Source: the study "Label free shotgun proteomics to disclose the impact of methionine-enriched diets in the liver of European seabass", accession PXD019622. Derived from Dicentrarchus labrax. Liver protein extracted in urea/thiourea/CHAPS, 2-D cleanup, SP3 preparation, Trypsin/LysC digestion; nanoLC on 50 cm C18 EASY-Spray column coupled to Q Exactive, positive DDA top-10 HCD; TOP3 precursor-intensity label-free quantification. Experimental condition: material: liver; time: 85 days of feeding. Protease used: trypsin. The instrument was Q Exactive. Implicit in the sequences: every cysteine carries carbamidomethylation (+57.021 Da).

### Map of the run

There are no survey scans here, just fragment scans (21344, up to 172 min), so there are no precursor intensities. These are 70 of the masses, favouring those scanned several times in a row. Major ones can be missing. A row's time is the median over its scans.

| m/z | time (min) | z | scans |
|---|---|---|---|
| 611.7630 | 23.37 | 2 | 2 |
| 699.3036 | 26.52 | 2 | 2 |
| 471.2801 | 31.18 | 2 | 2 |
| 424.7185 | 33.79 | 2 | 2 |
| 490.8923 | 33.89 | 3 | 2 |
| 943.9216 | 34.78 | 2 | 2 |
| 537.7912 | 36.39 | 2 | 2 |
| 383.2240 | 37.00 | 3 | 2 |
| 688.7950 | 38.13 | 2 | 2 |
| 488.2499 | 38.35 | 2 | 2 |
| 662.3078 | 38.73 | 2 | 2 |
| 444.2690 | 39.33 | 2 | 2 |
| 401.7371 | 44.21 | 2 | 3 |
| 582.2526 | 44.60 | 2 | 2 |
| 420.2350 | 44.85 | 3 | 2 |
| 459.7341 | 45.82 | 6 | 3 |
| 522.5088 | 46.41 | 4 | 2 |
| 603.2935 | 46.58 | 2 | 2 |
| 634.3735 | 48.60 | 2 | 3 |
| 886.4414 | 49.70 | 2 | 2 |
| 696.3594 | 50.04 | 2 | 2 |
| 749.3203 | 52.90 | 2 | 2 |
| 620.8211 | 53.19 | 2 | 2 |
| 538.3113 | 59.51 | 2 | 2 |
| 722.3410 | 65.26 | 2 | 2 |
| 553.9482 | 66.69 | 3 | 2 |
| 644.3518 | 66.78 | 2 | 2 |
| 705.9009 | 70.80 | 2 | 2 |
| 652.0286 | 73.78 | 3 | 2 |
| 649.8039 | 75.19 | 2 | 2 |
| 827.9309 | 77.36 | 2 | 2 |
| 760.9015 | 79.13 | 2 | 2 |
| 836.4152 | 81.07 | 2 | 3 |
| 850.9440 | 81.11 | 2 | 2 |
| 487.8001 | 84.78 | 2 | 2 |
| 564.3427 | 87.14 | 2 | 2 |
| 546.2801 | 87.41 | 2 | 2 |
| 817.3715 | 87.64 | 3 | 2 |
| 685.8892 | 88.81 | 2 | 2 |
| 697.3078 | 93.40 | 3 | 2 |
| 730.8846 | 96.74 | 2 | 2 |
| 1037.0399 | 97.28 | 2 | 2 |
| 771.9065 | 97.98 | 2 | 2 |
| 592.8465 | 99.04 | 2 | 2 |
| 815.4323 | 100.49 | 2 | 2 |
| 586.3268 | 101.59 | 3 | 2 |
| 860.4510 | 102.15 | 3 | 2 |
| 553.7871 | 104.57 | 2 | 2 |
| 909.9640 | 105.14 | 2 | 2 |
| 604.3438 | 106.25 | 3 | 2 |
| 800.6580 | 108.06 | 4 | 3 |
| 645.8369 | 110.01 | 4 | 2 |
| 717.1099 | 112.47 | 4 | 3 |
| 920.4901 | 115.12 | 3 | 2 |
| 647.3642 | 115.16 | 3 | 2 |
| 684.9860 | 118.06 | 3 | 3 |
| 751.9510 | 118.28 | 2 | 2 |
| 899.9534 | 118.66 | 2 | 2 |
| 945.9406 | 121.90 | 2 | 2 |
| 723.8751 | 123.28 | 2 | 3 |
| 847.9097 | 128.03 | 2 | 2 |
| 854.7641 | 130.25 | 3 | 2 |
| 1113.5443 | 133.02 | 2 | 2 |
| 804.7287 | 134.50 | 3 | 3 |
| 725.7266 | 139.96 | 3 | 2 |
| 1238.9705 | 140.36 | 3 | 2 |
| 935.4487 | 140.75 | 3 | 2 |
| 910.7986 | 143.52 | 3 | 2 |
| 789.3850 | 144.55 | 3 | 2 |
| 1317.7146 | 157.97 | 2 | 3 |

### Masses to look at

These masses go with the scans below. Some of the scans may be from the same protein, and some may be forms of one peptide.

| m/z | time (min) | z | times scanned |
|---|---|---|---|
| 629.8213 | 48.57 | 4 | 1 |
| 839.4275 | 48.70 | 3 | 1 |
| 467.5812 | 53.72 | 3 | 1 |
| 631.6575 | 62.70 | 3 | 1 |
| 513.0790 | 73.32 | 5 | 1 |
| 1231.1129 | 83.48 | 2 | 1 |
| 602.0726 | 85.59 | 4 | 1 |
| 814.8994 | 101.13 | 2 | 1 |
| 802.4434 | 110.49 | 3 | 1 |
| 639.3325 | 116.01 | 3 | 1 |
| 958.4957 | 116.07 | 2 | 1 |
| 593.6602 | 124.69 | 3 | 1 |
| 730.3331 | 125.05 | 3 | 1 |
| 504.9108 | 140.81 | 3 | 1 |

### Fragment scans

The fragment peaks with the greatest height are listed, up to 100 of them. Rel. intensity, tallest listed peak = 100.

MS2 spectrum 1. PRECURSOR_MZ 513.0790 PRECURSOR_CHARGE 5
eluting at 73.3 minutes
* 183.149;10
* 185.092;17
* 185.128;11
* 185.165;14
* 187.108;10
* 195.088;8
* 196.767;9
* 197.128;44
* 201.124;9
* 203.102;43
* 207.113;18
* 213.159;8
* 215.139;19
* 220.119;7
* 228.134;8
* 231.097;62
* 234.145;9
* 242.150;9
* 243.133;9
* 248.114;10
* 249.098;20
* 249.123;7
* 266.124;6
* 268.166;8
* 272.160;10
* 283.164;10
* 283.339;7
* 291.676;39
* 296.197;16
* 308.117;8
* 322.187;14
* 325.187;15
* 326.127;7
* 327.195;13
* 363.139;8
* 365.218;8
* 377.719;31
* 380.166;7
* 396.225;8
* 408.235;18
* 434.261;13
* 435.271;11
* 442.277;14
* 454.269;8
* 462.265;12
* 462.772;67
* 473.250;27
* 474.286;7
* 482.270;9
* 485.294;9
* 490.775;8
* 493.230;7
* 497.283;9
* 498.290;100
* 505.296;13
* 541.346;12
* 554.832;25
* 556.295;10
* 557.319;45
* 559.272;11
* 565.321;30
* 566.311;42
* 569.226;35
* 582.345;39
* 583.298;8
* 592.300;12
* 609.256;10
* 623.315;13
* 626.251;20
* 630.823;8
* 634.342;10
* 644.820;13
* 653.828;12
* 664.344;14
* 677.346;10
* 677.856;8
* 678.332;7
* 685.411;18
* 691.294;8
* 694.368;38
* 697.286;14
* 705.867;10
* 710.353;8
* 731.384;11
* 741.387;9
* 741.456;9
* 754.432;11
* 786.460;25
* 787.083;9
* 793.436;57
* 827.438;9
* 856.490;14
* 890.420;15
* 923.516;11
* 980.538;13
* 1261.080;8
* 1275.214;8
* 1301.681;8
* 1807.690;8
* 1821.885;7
Best hit: QHNSGANSKPVVSFIAGLTAPPGRR, highly likely
Fragment annotation:
242.150,internal IAG
248.114,b2-H2O
249.098,b2-NH3
266.124,b2
272.160,internal GLT
283.164,y5-NH3 2+
291.676,y5 2+
296.197,internal PVV
327.195,y6 2+
363.139,b3-NH3
377.719,y7 2+
380.166,b3
408.235,internal PPGR
434.261,y8 2+
462.772,y9 2+
485.294,y4
498.290,y10 2+
554.832,y11 2+
565.321,y5-NH3
582.345,y5
644.820,b13-H2O 2+
653.828,b13 2+
691.294,b7-H2O
754.432,y7

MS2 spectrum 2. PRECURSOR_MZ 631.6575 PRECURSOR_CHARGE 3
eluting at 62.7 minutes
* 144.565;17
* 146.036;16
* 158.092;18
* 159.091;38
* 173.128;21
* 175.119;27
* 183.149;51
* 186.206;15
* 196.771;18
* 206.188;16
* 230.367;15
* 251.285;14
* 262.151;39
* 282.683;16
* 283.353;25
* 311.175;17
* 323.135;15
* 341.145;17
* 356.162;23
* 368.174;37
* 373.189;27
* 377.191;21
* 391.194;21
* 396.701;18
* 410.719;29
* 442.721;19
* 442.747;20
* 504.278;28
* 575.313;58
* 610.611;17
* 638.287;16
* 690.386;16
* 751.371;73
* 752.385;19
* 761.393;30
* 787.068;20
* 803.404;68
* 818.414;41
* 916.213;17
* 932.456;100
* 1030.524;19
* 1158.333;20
Best hit: HKQEDIPINGWAIESR, almost certain
Fragment annotation:
158.092,y1-NH3
159.091,immonium W
175.119,y1
262.151,y2
377.191,b3-NH3
391.194,y3
504.278,y4
575.313,y5
638.287,b5
751.371,b6
761.393,y6
818.414,y7
932.456,y8

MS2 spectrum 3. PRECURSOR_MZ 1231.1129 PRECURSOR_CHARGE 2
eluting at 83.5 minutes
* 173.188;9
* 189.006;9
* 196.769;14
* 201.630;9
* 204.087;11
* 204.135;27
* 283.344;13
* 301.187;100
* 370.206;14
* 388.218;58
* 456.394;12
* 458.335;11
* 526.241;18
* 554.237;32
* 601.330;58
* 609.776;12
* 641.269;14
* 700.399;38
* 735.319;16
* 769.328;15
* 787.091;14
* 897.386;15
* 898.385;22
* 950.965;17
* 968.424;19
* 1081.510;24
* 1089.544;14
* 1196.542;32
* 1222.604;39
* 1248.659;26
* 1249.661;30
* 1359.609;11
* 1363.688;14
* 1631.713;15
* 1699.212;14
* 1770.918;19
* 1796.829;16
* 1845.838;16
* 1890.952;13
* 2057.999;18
Best hit: QGTFHSQQALDYGSQLVGGVSPGK, highly likely
Fragment annotation:
204.135,y2
301.187,y3
370.206,y4-H2O
388.218,y4
554.237,b5-NH3
601.330,y7
641.269,b6-NH3
700.399,y8
769.328,b7-NH3
897.386,b8-NH3
968.424,b9-NH3
1081.510,b10-NH3
1196.542,b11-NH3
1222.604,precursor-NH3 2+
1248.659,y13
1249.661,y13 iso1
1363.688,y14
1631.713,b15-NH3
1890.952,y19

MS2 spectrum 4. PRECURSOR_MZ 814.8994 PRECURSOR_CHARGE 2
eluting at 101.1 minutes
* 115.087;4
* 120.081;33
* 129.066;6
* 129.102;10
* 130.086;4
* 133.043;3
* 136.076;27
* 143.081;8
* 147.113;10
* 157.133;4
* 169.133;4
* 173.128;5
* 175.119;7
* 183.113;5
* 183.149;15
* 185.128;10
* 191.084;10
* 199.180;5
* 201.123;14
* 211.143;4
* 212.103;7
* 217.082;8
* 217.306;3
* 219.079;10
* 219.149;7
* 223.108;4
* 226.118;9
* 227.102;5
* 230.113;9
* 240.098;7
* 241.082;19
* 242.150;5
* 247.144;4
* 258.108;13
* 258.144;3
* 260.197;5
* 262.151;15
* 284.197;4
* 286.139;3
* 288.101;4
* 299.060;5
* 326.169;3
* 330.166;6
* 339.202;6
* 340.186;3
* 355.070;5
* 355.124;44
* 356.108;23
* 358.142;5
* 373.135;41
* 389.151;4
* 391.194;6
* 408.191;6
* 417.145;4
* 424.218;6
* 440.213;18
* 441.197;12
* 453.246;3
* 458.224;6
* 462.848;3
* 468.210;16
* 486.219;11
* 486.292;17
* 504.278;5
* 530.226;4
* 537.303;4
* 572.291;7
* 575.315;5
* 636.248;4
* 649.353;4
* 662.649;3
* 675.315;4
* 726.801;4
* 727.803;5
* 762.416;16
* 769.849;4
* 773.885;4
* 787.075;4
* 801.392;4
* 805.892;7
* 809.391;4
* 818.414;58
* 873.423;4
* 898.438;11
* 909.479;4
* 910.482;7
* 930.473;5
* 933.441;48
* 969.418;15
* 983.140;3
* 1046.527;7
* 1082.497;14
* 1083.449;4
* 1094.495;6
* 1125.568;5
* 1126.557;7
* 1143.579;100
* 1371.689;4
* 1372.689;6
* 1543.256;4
Relative to scan 2, this peptide measures about 264.17 Da lighter. Recurring here: scan 2's y1, y2, y3, y4, y5 and y7.
Best hit: QEDIPIN[Deamidated]GWAIESR, almost certain
Fragment annotation:
157.133,internal AI-CO
175.119,y1
183.149,internal IP-CO
185.128,internal AI
211.143,internal IP
217.082,internal ES
230.113,a2
240.098,b2-H2O
241.082,b2-NH3
258.108,b2
262.151,y2
286.139,internal IN[Deamidated]G
326.169,internal DIP
330.166,internal IES
355.124,b3-H2O
356.108,b3-NH3
373.135,b3
391.194,y3
458.224,y8-H2O 2+
468.210,b4-H2O
486.219,b4
504.278,y4
572.291,y10 2+
575.315,y5
801.392,y7-NH3
805.892,precursor-H2O 2+
818.414,y7
933.441,y8
1046.527,y9
1125.568,y10-H2O
1126.557,y10-NH3
1143.579,y10
1371.689,y12
1372.689,y12 iso1

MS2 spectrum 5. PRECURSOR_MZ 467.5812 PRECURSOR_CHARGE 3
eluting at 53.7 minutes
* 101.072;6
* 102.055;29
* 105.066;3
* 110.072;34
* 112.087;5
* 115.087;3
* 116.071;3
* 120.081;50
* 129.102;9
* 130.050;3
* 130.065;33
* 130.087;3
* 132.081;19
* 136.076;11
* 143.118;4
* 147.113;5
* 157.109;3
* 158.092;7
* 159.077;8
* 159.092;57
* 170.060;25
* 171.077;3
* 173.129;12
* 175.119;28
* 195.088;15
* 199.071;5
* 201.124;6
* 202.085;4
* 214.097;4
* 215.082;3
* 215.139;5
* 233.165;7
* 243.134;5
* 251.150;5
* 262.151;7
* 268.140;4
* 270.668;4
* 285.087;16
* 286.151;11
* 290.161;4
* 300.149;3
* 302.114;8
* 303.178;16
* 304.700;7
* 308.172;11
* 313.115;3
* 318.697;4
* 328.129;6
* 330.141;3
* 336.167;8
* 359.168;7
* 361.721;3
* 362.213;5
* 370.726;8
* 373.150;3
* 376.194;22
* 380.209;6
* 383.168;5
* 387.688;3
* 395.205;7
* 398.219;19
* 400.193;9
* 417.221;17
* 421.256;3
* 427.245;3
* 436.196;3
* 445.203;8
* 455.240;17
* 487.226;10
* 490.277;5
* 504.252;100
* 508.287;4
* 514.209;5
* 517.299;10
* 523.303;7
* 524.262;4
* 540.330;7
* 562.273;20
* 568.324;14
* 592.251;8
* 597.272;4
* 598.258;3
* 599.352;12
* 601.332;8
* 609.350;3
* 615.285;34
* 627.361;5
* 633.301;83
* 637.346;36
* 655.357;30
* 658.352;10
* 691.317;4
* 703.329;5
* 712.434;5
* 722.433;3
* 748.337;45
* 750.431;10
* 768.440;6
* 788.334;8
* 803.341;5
Best hit: FLHGLSLESNQR, almost certain
Fragment annotation:
101.072,immonium Q
102.055,immonium E
110.072,immonium H
112.087,immonium R-NH3
120.081,immonium F
157.109,y1-H2O
158.092,y1-NH3
173.129,internal LS-CO
175.119,y1
195.088,internal HG
201.124,internal LS
215.139,internal LE-CO
233.165,a2
243.134,internal LE
251.150,internal LH
286.151,y2-NH3
303.178,y2
308.172,internal LHG
330.141,internal SNQ
380.209,b3-H2O
395.205,internal HGLS
398.219,b3
400.193,y3-NH3
417.221,y3
421.256,internal LHGL
427.245,a4
455.240,b4
487.226,y4-NH3
504.252,y4
540.330,a5
562.273,y10-NH3 2+
568.324,b5
615.285,y5-H2O
627.361,a6
633.301,y5
637.346,b6-H2O
655.357,b6
750.431,b7-H2O
768.440,b7

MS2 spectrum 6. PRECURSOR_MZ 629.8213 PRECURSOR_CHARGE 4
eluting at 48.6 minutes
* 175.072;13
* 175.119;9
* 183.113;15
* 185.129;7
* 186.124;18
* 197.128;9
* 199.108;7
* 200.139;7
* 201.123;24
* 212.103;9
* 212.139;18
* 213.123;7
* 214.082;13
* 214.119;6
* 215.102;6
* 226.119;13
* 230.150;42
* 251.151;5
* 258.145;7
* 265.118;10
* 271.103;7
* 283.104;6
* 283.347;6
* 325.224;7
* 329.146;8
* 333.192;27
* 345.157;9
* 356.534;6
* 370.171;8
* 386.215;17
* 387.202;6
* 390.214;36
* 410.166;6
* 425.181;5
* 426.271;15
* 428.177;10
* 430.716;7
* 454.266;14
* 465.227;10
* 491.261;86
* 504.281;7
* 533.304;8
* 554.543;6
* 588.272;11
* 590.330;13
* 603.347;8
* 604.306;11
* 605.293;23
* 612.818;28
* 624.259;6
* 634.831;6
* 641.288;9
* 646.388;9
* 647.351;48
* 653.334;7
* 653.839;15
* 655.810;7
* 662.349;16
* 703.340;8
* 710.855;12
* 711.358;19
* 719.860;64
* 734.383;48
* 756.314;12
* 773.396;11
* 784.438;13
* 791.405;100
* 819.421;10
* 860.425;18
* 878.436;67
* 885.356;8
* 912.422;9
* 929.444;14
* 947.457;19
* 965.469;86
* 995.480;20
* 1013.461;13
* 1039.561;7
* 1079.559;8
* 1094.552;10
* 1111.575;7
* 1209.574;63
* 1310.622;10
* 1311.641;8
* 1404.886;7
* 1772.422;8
Best hit: KTPVKEPNSENVDISSGSGVTGWK, almost certain
Fragment annotation:
175.072,internal SS
183.113,internal IS-H2O
186.124,internal NV-CO
197.128,internal PV
199.108,internal TP
201.123,internal IS
212.103,internal PN
212.139,b2-H2O
213.123,b2-NH3
214.119,internal NV
215.102,internal VD
230.150,b2
258.145,internal KE
325.224,internal PVK
329.146,internal NVD
333.192,y2
345.157,internal TGW
387.202,y8-H2O 2+
390.214,y3
426.271,b4
428.177,internal EPNS
430.716,y9-H2O 2+
454.266,internal PVKE
491.261,y4
590.330,y5
604.306,b11-NH3 2+
612.818,b11 2+
641.288,internal PNSENV
647.351,y6
653.839,b12-NH3 2+
662.349,b12 2+
710.855,b13-H2O 2+
711.358,b13-H2O 2+ iso1
719.860,b13 2+
734.383,y7
773.396,y8-H2O
791.405,y8
860.425,y9-H2O
878.436,y9
947.457,y10-H2O
965.469,y10

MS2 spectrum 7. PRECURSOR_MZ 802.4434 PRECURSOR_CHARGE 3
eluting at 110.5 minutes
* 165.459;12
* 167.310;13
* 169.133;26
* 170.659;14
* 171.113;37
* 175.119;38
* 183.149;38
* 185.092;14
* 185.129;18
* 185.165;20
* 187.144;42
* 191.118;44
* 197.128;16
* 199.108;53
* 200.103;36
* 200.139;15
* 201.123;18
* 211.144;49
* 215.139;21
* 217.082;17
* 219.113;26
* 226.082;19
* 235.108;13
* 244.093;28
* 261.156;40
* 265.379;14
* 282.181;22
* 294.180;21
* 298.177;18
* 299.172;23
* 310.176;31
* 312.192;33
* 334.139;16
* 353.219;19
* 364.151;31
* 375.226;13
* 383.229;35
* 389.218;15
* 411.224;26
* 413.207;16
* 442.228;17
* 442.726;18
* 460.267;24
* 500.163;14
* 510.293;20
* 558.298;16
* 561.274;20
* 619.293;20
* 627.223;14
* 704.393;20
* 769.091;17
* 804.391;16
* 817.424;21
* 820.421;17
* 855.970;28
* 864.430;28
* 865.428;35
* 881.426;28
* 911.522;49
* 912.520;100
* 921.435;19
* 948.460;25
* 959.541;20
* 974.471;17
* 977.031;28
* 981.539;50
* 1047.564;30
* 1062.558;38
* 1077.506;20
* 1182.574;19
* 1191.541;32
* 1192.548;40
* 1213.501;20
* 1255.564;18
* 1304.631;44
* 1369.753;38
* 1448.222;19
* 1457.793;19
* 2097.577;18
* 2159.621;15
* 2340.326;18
Best hit: TPLAAELGPVSPYKPFQVVTYK, highly likely
Fragment annotation:
171.113,a2
199.108,b2
294.180,b3-H2O
310.176,y2
312.192,b3
383.229,b4
411.224,y3
510.293,y4
981.539,y8
1047.564,y19 2+
1369.753,y11
Apparently also in the isolation window: QAVLNEEDMLWVR/2 at m/z 801.90, with y1 175.119, b2 200.103, b3 299.172, y3 460.267, y5 704.393, y7 948.460, y8 1077.506, y9 1191.541, y10 1304.631

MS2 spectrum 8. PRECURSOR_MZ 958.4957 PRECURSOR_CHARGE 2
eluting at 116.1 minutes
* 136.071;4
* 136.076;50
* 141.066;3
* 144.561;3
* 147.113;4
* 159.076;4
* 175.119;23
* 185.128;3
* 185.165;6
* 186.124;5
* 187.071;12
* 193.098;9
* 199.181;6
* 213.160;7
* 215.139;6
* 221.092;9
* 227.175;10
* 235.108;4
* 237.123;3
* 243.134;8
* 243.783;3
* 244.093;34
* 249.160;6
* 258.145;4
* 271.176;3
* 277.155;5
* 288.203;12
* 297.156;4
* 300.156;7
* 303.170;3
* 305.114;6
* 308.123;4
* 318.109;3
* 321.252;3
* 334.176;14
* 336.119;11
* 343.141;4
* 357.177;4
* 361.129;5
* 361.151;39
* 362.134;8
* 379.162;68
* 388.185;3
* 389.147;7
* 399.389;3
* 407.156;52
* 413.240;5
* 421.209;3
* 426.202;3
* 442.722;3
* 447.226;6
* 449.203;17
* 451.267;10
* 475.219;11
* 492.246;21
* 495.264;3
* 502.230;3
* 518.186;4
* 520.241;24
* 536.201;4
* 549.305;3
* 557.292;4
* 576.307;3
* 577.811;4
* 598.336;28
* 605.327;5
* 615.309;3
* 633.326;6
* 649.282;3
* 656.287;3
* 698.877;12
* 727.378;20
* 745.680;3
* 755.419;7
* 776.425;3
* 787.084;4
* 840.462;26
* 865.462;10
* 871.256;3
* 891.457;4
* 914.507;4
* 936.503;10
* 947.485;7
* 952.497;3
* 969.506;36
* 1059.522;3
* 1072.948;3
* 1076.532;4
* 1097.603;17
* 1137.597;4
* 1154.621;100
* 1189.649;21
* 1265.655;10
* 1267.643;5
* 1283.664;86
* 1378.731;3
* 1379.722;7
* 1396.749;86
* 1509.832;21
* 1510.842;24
Best hit: ADGYILEGKELEFYLR, almost certain
Fragment annotation:
136.076,immonium Y
159.076,a2
175.119,y1
186.124,internal GK
187.071,b2
193.098,internal GY-CO
199.181,internal IL-CO
215.139,internal LE-CO
221.092,internal GY
227.175,internal IL
243.134,internal LE
244.093,b3
249.160,internal YI-CO
258.145,internal KE
271.176,y2-NH3
277.155,internal YI
288.203,y2
300.156,internal LEG
334.176,internal GYI
336.119,internal DGY
379.162,a4
389.147,b4-H2O
407.156,b4
413.240,internal ILEG
449.203,internal DGYI
451.267,y3
492.246,a5
502.230,b5-H2O
520.241,b5
549.305,y8 2+
577.811,y9 2+
598.336,y4
605.327,a6
615.309,b6-H2O
633.326,b6
698.877,y11 2+
727.378,y5
755.419,y12 2+
840.462,y6
865.462,y14 2+
947.485,b9
969.506,y7
1076.532,b10
1097.603,y8
1137.597,y9-NH3
1154.621,y9
1265.655,y10-H2O
1283.664,y10
1378.731,y11-H2O
1379.722,y11-NH3
1396.749,y11
1509.832,y12
1510.842,y12 iso1

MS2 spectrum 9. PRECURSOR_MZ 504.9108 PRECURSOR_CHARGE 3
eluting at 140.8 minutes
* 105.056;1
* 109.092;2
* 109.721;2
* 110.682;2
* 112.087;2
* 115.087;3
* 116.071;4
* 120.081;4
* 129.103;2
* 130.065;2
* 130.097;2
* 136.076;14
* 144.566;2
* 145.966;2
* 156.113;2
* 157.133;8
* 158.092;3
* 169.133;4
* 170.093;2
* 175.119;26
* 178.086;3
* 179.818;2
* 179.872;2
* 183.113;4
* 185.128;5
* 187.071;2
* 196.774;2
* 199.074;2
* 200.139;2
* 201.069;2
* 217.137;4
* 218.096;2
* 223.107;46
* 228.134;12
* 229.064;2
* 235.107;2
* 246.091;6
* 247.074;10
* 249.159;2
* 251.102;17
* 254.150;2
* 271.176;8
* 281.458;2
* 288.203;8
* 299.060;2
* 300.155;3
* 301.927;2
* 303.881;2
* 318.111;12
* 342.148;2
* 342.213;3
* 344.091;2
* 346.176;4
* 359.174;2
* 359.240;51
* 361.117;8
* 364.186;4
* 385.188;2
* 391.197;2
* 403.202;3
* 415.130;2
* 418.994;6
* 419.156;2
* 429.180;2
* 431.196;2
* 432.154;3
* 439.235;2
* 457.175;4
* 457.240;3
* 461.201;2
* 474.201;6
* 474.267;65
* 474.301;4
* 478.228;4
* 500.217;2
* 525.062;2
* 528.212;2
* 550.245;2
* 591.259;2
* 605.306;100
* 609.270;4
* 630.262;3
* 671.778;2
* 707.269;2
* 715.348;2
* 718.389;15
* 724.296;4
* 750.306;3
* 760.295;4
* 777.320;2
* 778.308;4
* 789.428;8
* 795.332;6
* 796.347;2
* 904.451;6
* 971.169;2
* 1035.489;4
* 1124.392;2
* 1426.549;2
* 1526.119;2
Best hit: SYLNMDAIMDAIR, almost certain
Fragment annotation:
112.087,immonium R-NH3
136.076,immonium Y
157.133,internal AI-CO
158.092,y1-NH3
175.119,y1
185.128,internal AI
187.071,internal DA
200.139,internal LN-CO
218.096,internal NM-CO
223.107,a2
228.134,internal LN
246.091,internal NM
247.074,internal MD
251.102,b2
271.176,y2-NH3
288.203,y2
300.155,internal DAI
318.111,internal MDA
342.213,y3-NH3
346.176,b3-H2O
359.174,internal LNM
359.240,y3
361.117,internal NMD
364.186,b3
391.197,internal YLN
431.196,internal MDAI
432.154,internal NMDA
457.240,y4-NH3
461.201,b4-NH3
474.201,internal LNMD
474.267,y4
478.228,b4
591.259,b5-H2O
605.306,y5
609.270,b5
707.269,b6-NH3
718.389,y6
724.296,b6
777.320,b7-H2O
778.308,b7-NH3
789.428,y7
795.332,b7
904.451,y8
1035.489,y9

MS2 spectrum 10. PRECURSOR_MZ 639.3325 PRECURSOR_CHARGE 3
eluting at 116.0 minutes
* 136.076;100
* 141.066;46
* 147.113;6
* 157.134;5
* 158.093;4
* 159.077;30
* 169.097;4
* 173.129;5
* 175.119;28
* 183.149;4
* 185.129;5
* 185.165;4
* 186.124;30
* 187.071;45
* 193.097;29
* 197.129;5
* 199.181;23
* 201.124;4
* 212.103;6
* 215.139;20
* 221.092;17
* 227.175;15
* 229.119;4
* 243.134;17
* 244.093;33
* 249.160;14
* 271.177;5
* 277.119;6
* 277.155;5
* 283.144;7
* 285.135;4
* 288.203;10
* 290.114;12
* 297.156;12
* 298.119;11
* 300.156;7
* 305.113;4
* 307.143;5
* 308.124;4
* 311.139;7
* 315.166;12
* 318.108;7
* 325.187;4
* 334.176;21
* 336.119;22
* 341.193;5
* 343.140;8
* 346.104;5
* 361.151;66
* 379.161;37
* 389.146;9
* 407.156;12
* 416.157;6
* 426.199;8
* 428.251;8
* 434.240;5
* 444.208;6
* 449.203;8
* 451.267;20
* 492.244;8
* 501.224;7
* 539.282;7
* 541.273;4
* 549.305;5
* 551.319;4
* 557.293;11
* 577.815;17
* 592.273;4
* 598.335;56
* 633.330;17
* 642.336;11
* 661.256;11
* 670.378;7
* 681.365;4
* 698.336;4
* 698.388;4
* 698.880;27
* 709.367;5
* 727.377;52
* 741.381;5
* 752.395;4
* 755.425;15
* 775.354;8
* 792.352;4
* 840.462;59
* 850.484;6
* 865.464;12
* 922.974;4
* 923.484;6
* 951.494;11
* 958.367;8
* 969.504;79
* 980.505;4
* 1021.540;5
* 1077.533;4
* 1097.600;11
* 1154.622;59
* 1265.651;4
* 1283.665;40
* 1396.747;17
The same neutral mass as scan 8, in a different charge state and at about the same time. The peaks in common include that scan's y8 2+, y9, y9 2+, y10, y11, y11 2+, y12 2+ and y14 2+.
Best hit: ADGYILEGKELEFYLR, almost certain
Fragment annotation:
136.076,immonium Y
158.093,y1-NH3
159.077,a2
175.119,y1
186.124,internal GK
187.071,b2
193.097,internal GY-CO
199.181,internal IL-CO
215.139,internal LE-CO
221.092,internal GY
227.175,internal IL
243.134,internal LE
244.093,b3
249.160,internal YI-CO
271.177,y2-NH3
277.119,internal EF
277.155,internal YI
283.144,internal FY-CO
288.203,y2
297.156,internal EGK-H2O
300.156,internal LEG
311.139,internal FY
315.166,internal EGK
334.176,internal GYI
336.119,internal DGY
379.161,a4
389.146,b4-H2O
407.156,b4
428.251,internal LEGK
434.240,y3-NH3
444.208,internal EGKE
449.203,internal DGYI
451.267,y3
549.305,y8 2+
577.815,y9 2+
598.335,y4
633.330,b6
642.336,y10 2+
698.880,y11 2+
709.367,y5-H2O
727.377,y5
755.425,y12 2+
840.462,y6
865.464,y14 2+
922.974,y15 2+
923.484,y15 2+ iso1
951.494,y7-H2O
969.504,y7
1097.600,y8
1154.622,y9
1265.651,y10-H2O
1283.665,y10
1396.747,y11

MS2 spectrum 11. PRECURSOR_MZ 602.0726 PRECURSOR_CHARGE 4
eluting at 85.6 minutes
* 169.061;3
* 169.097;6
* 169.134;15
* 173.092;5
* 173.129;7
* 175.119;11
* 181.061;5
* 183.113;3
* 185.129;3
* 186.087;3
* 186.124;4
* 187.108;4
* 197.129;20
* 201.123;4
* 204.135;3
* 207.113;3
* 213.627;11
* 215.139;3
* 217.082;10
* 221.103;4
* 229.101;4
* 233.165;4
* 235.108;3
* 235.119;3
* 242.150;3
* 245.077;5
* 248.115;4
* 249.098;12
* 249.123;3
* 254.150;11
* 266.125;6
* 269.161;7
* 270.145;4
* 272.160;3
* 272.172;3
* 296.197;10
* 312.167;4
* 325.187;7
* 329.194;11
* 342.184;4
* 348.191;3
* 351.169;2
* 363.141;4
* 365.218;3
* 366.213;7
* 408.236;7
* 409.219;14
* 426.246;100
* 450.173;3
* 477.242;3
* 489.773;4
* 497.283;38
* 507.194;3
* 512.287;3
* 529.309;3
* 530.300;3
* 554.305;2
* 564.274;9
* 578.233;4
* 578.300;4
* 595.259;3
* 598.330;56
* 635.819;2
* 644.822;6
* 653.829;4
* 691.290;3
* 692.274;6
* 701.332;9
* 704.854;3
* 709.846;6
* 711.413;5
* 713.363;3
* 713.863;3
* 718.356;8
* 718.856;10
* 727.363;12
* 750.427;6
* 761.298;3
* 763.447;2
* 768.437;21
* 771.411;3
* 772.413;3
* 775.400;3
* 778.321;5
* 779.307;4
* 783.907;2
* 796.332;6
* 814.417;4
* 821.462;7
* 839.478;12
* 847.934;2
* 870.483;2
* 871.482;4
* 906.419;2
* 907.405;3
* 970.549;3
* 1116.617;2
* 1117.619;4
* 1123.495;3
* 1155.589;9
Compared with scan 1, the neutral mass is about 156.10 Da lighter. The peaks in common include that scan's b2 and b13 2+. Moved by the same mass, divided by the ion's charge: scan 1's y4 to 329.194 (y3 here), y5 to 426.246 (y4 here), y5 2+ to 213.627 (y4 2+ here), y7 to 598.330 (y6 here).
Best hit: QHNSGANSKPVVSFIAGLTAPPGR, almost certain
Fragment annotation:
169.097,internal AP
169.134,internal PV-CO
173.092,internal TA
175.119,y1
185.129,internal IA
186.087,internal AN
187.108,internal VS
197.129,internal PV
207.113,internal SF-CO
213.627,y4 2+
215.139,internal LT
235.108,internal SF
242.150,internal IAG
248.115,b2-H2O
249.098,b2-NH3
254.150,internal GLT-H2O
266.125,b2
270.145,internal TAP
272.160,internal GLT
296.197,internal PVV
312.167,y3-NH3
329.194,y3
348.191,internal SFI
363.141,b3-NH3
408.236,y4-H2O
409.219,y4-NH3
426.246,y4
450.173,b4-NH3
497.283,y5
507.194,b5-NH3
530.300,internal PVVSF
578.233,b6-NH3
595.259,b6
598.330,y6
644.822,b13-H2O 2+
653.829,b13 2+
691.290,b7-H2O
692.274,b7-NH3
711.413,y7
718.356,b14-H2O 2+
718.856,b14-NH3 2+
727.363,b14 2+
750.427,y8-H2O
768.437,y8
778.321,b8-H2O
779.307,b8-NH3
783.907,b15 2+
796.332,b8
821.462,y9-H2O
839.478,y9
847.934,b17 2+
906.419,b9-H2O
907.405,b9-NH3

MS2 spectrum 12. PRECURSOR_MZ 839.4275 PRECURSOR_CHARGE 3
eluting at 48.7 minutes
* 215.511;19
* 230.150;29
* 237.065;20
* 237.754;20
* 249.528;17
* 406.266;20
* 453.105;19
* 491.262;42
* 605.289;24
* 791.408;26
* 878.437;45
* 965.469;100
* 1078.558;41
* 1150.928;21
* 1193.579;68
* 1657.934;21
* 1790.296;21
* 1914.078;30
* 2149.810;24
Same neutral mass as scan 6, in a different charge state and at about the same time. Recurring here: that scan's b2, y4, y8, y9 and y10.
Best hit: KTPVKEPNSENVDISSGSGVTGWK, highly likely
Fragment annotation:
230.150,b2
491.262,y4
791.408,y8
878.437,y9
965.469,y10
1078.558,y11
1193.579,y12

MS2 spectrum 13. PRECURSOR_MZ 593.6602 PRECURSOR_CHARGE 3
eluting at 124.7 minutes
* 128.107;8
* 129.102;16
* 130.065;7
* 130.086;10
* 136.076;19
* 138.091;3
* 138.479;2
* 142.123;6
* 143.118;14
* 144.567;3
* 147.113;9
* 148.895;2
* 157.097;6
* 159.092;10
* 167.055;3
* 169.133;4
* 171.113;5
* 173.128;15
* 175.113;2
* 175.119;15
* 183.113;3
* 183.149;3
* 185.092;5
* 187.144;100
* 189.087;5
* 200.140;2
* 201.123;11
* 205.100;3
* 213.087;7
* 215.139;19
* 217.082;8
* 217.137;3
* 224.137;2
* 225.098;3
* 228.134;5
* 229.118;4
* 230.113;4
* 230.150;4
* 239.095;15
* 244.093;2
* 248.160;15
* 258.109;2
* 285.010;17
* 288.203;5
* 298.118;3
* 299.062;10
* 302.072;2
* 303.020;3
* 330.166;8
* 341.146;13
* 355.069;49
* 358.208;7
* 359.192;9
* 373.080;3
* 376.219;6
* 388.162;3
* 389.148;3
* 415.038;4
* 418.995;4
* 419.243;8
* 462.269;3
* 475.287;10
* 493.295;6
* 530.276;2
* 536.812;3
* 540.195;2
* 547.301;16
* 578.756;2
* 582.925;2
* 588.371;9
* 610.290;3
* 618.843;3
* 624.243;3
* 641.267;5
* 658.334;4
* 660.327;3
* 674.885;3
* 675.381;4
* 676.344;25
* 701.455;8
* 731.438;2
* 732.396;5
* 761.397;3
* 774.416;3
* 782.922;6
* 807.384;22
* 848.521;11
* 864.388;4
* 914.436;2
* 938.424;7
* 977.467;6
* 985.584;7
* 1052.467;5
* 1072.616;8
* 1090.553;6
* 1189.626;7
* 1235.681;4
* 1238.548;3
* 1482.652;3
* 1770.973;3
Best hit: TLTDLYSHFLLVQTK, almost certain
Fragment annotation:
129.102,y1-H2O
130.086,y1-NH3
136.076,immonium Y
147.113,y1
187.144,a2
215.139,b2
230.150,y2-H2O
248.160,y2
330.166,internal LTD
358.208,y3-H2O
359.192,y3-NH3
376.219,y3
388.162,internal YSH
475.287,y4
493.295,y8 2+
536.812,y9 2+
588.371,y5
674.885,y11 2+
675.381,y11 2+ iso1
701.455,y6
732.396,y12 2+
774.416,y13-NH3 2+
782.922,y13 2+
848.521,y7
985.584,y8
1072.616,y9
1235.681,y10

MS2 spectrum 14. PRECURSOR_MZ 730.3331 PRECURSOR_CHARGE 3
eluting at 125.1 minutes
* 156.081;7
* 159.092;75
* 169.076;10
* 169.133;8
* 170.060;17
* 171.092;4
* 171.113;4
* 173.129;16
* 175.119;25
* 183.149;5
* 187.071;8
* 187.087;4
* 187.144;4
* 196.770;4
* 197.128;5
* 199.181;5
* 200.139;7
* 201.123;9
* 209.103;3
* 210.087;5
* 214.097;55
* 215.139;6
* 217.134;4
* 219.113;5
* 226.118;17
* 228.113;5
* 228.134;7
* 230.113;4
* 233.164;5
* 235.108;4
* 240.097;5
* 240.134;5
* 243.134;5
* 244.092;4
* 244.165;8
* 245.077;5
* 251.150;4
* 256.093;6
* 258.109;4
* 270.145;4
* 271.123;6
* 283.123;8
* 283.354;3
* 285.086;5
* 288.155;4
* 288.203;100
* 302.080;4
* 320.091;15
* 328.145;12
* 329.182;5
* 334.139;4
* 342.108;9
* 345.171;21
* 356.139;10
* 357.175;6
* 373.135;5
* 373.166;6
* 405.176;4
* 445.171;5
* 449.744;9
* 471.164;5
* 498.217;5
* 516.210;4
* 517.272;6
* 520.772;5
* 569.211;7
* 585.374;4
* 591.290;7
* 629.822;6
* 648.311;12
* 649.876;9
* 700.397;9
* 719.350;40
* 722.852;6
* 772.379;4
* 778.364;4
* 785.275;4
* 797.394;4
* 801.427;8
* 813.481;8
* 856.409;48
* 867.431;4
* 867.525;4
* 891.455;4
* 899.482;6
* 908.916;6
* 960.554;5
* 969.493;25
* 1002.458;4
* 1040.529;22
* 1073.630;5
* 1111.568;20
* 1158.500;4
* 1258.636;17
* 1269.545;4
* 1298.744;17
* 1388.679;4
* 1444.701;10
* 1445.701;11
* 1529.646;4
Best hit: unidentified

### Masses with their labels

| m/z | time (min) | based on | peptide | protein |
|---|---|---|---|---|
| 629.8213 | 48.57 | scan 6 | KTPVKEPNSENVDISSGSGVTGWK | rab10 |
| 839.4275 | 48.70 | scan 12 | KTPVKEPNSENVDISSGSGVTGWK | rab10 |
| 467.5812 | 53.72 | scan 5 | FLHGLSLESNQR | NACHT, LRR and PYD domains-containing protein 12 (A0A8C4HEG7) |
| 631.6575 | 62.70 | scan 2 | HKQEDIPINGWAIESR | pcca |
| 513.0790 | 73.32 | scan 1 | QHNSGANSKPVVSFIAGLTAPPGRR | SUCLG1 |
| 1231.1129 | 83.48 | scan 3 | QGTFHSQQALDYGSQLVGGVSPGK | SUCLG1 |
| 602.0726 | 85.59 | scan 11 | QHNSGANSKPVVSFIAGLTAPPGR | SUCLG1 |
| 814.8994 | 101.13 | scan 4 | QEDIPIN[Deamidated]GWAIESR | pcca |
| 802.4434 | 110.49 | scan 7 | TPLAAELGPVSPYKPFQVVTYK | mov10a |
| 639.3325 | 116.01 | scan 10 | ADGYILEGKELEFYLR | rps8a |
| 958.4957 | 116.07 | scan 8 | ADGYILEGKELEFYLR | rps8a |
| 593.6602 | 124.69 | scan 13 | TLTDLYSHFLLVQTK | NACHT, LRR and PYD domains-containing protein 12 (A0A8C4HEG7) |
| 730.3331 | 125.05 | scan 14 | not assigned | - |
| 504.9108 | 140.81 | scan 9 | SYLNMDAIMDAIR | pcca |

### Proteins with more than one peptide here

- Scans 1, 3 and 11: 3 peptides of Succinate--CoA ligase [ADP/GDP-forming] subunit alpha, mitochondrial (SUCLG1, A0A8C4J0E8). These scans cover residues 45-68 and 250-274 of its 324 residues.
- Scans 2, 4 and 9: 3 peptides of Propionyl-CoA carboxylase alpha chain, mitochondrial (pcca, A0A8C4IAB3). These scans cover residues 79-91 and 343-358 of its 687 residues.
- Scans 5 and 13: 2 peptides of NACHT, LRR and PYD domains-containing protein 12 (A0A8C4HEG7). These scans cover residues 467-481 and 628-639 of its 1400 residues.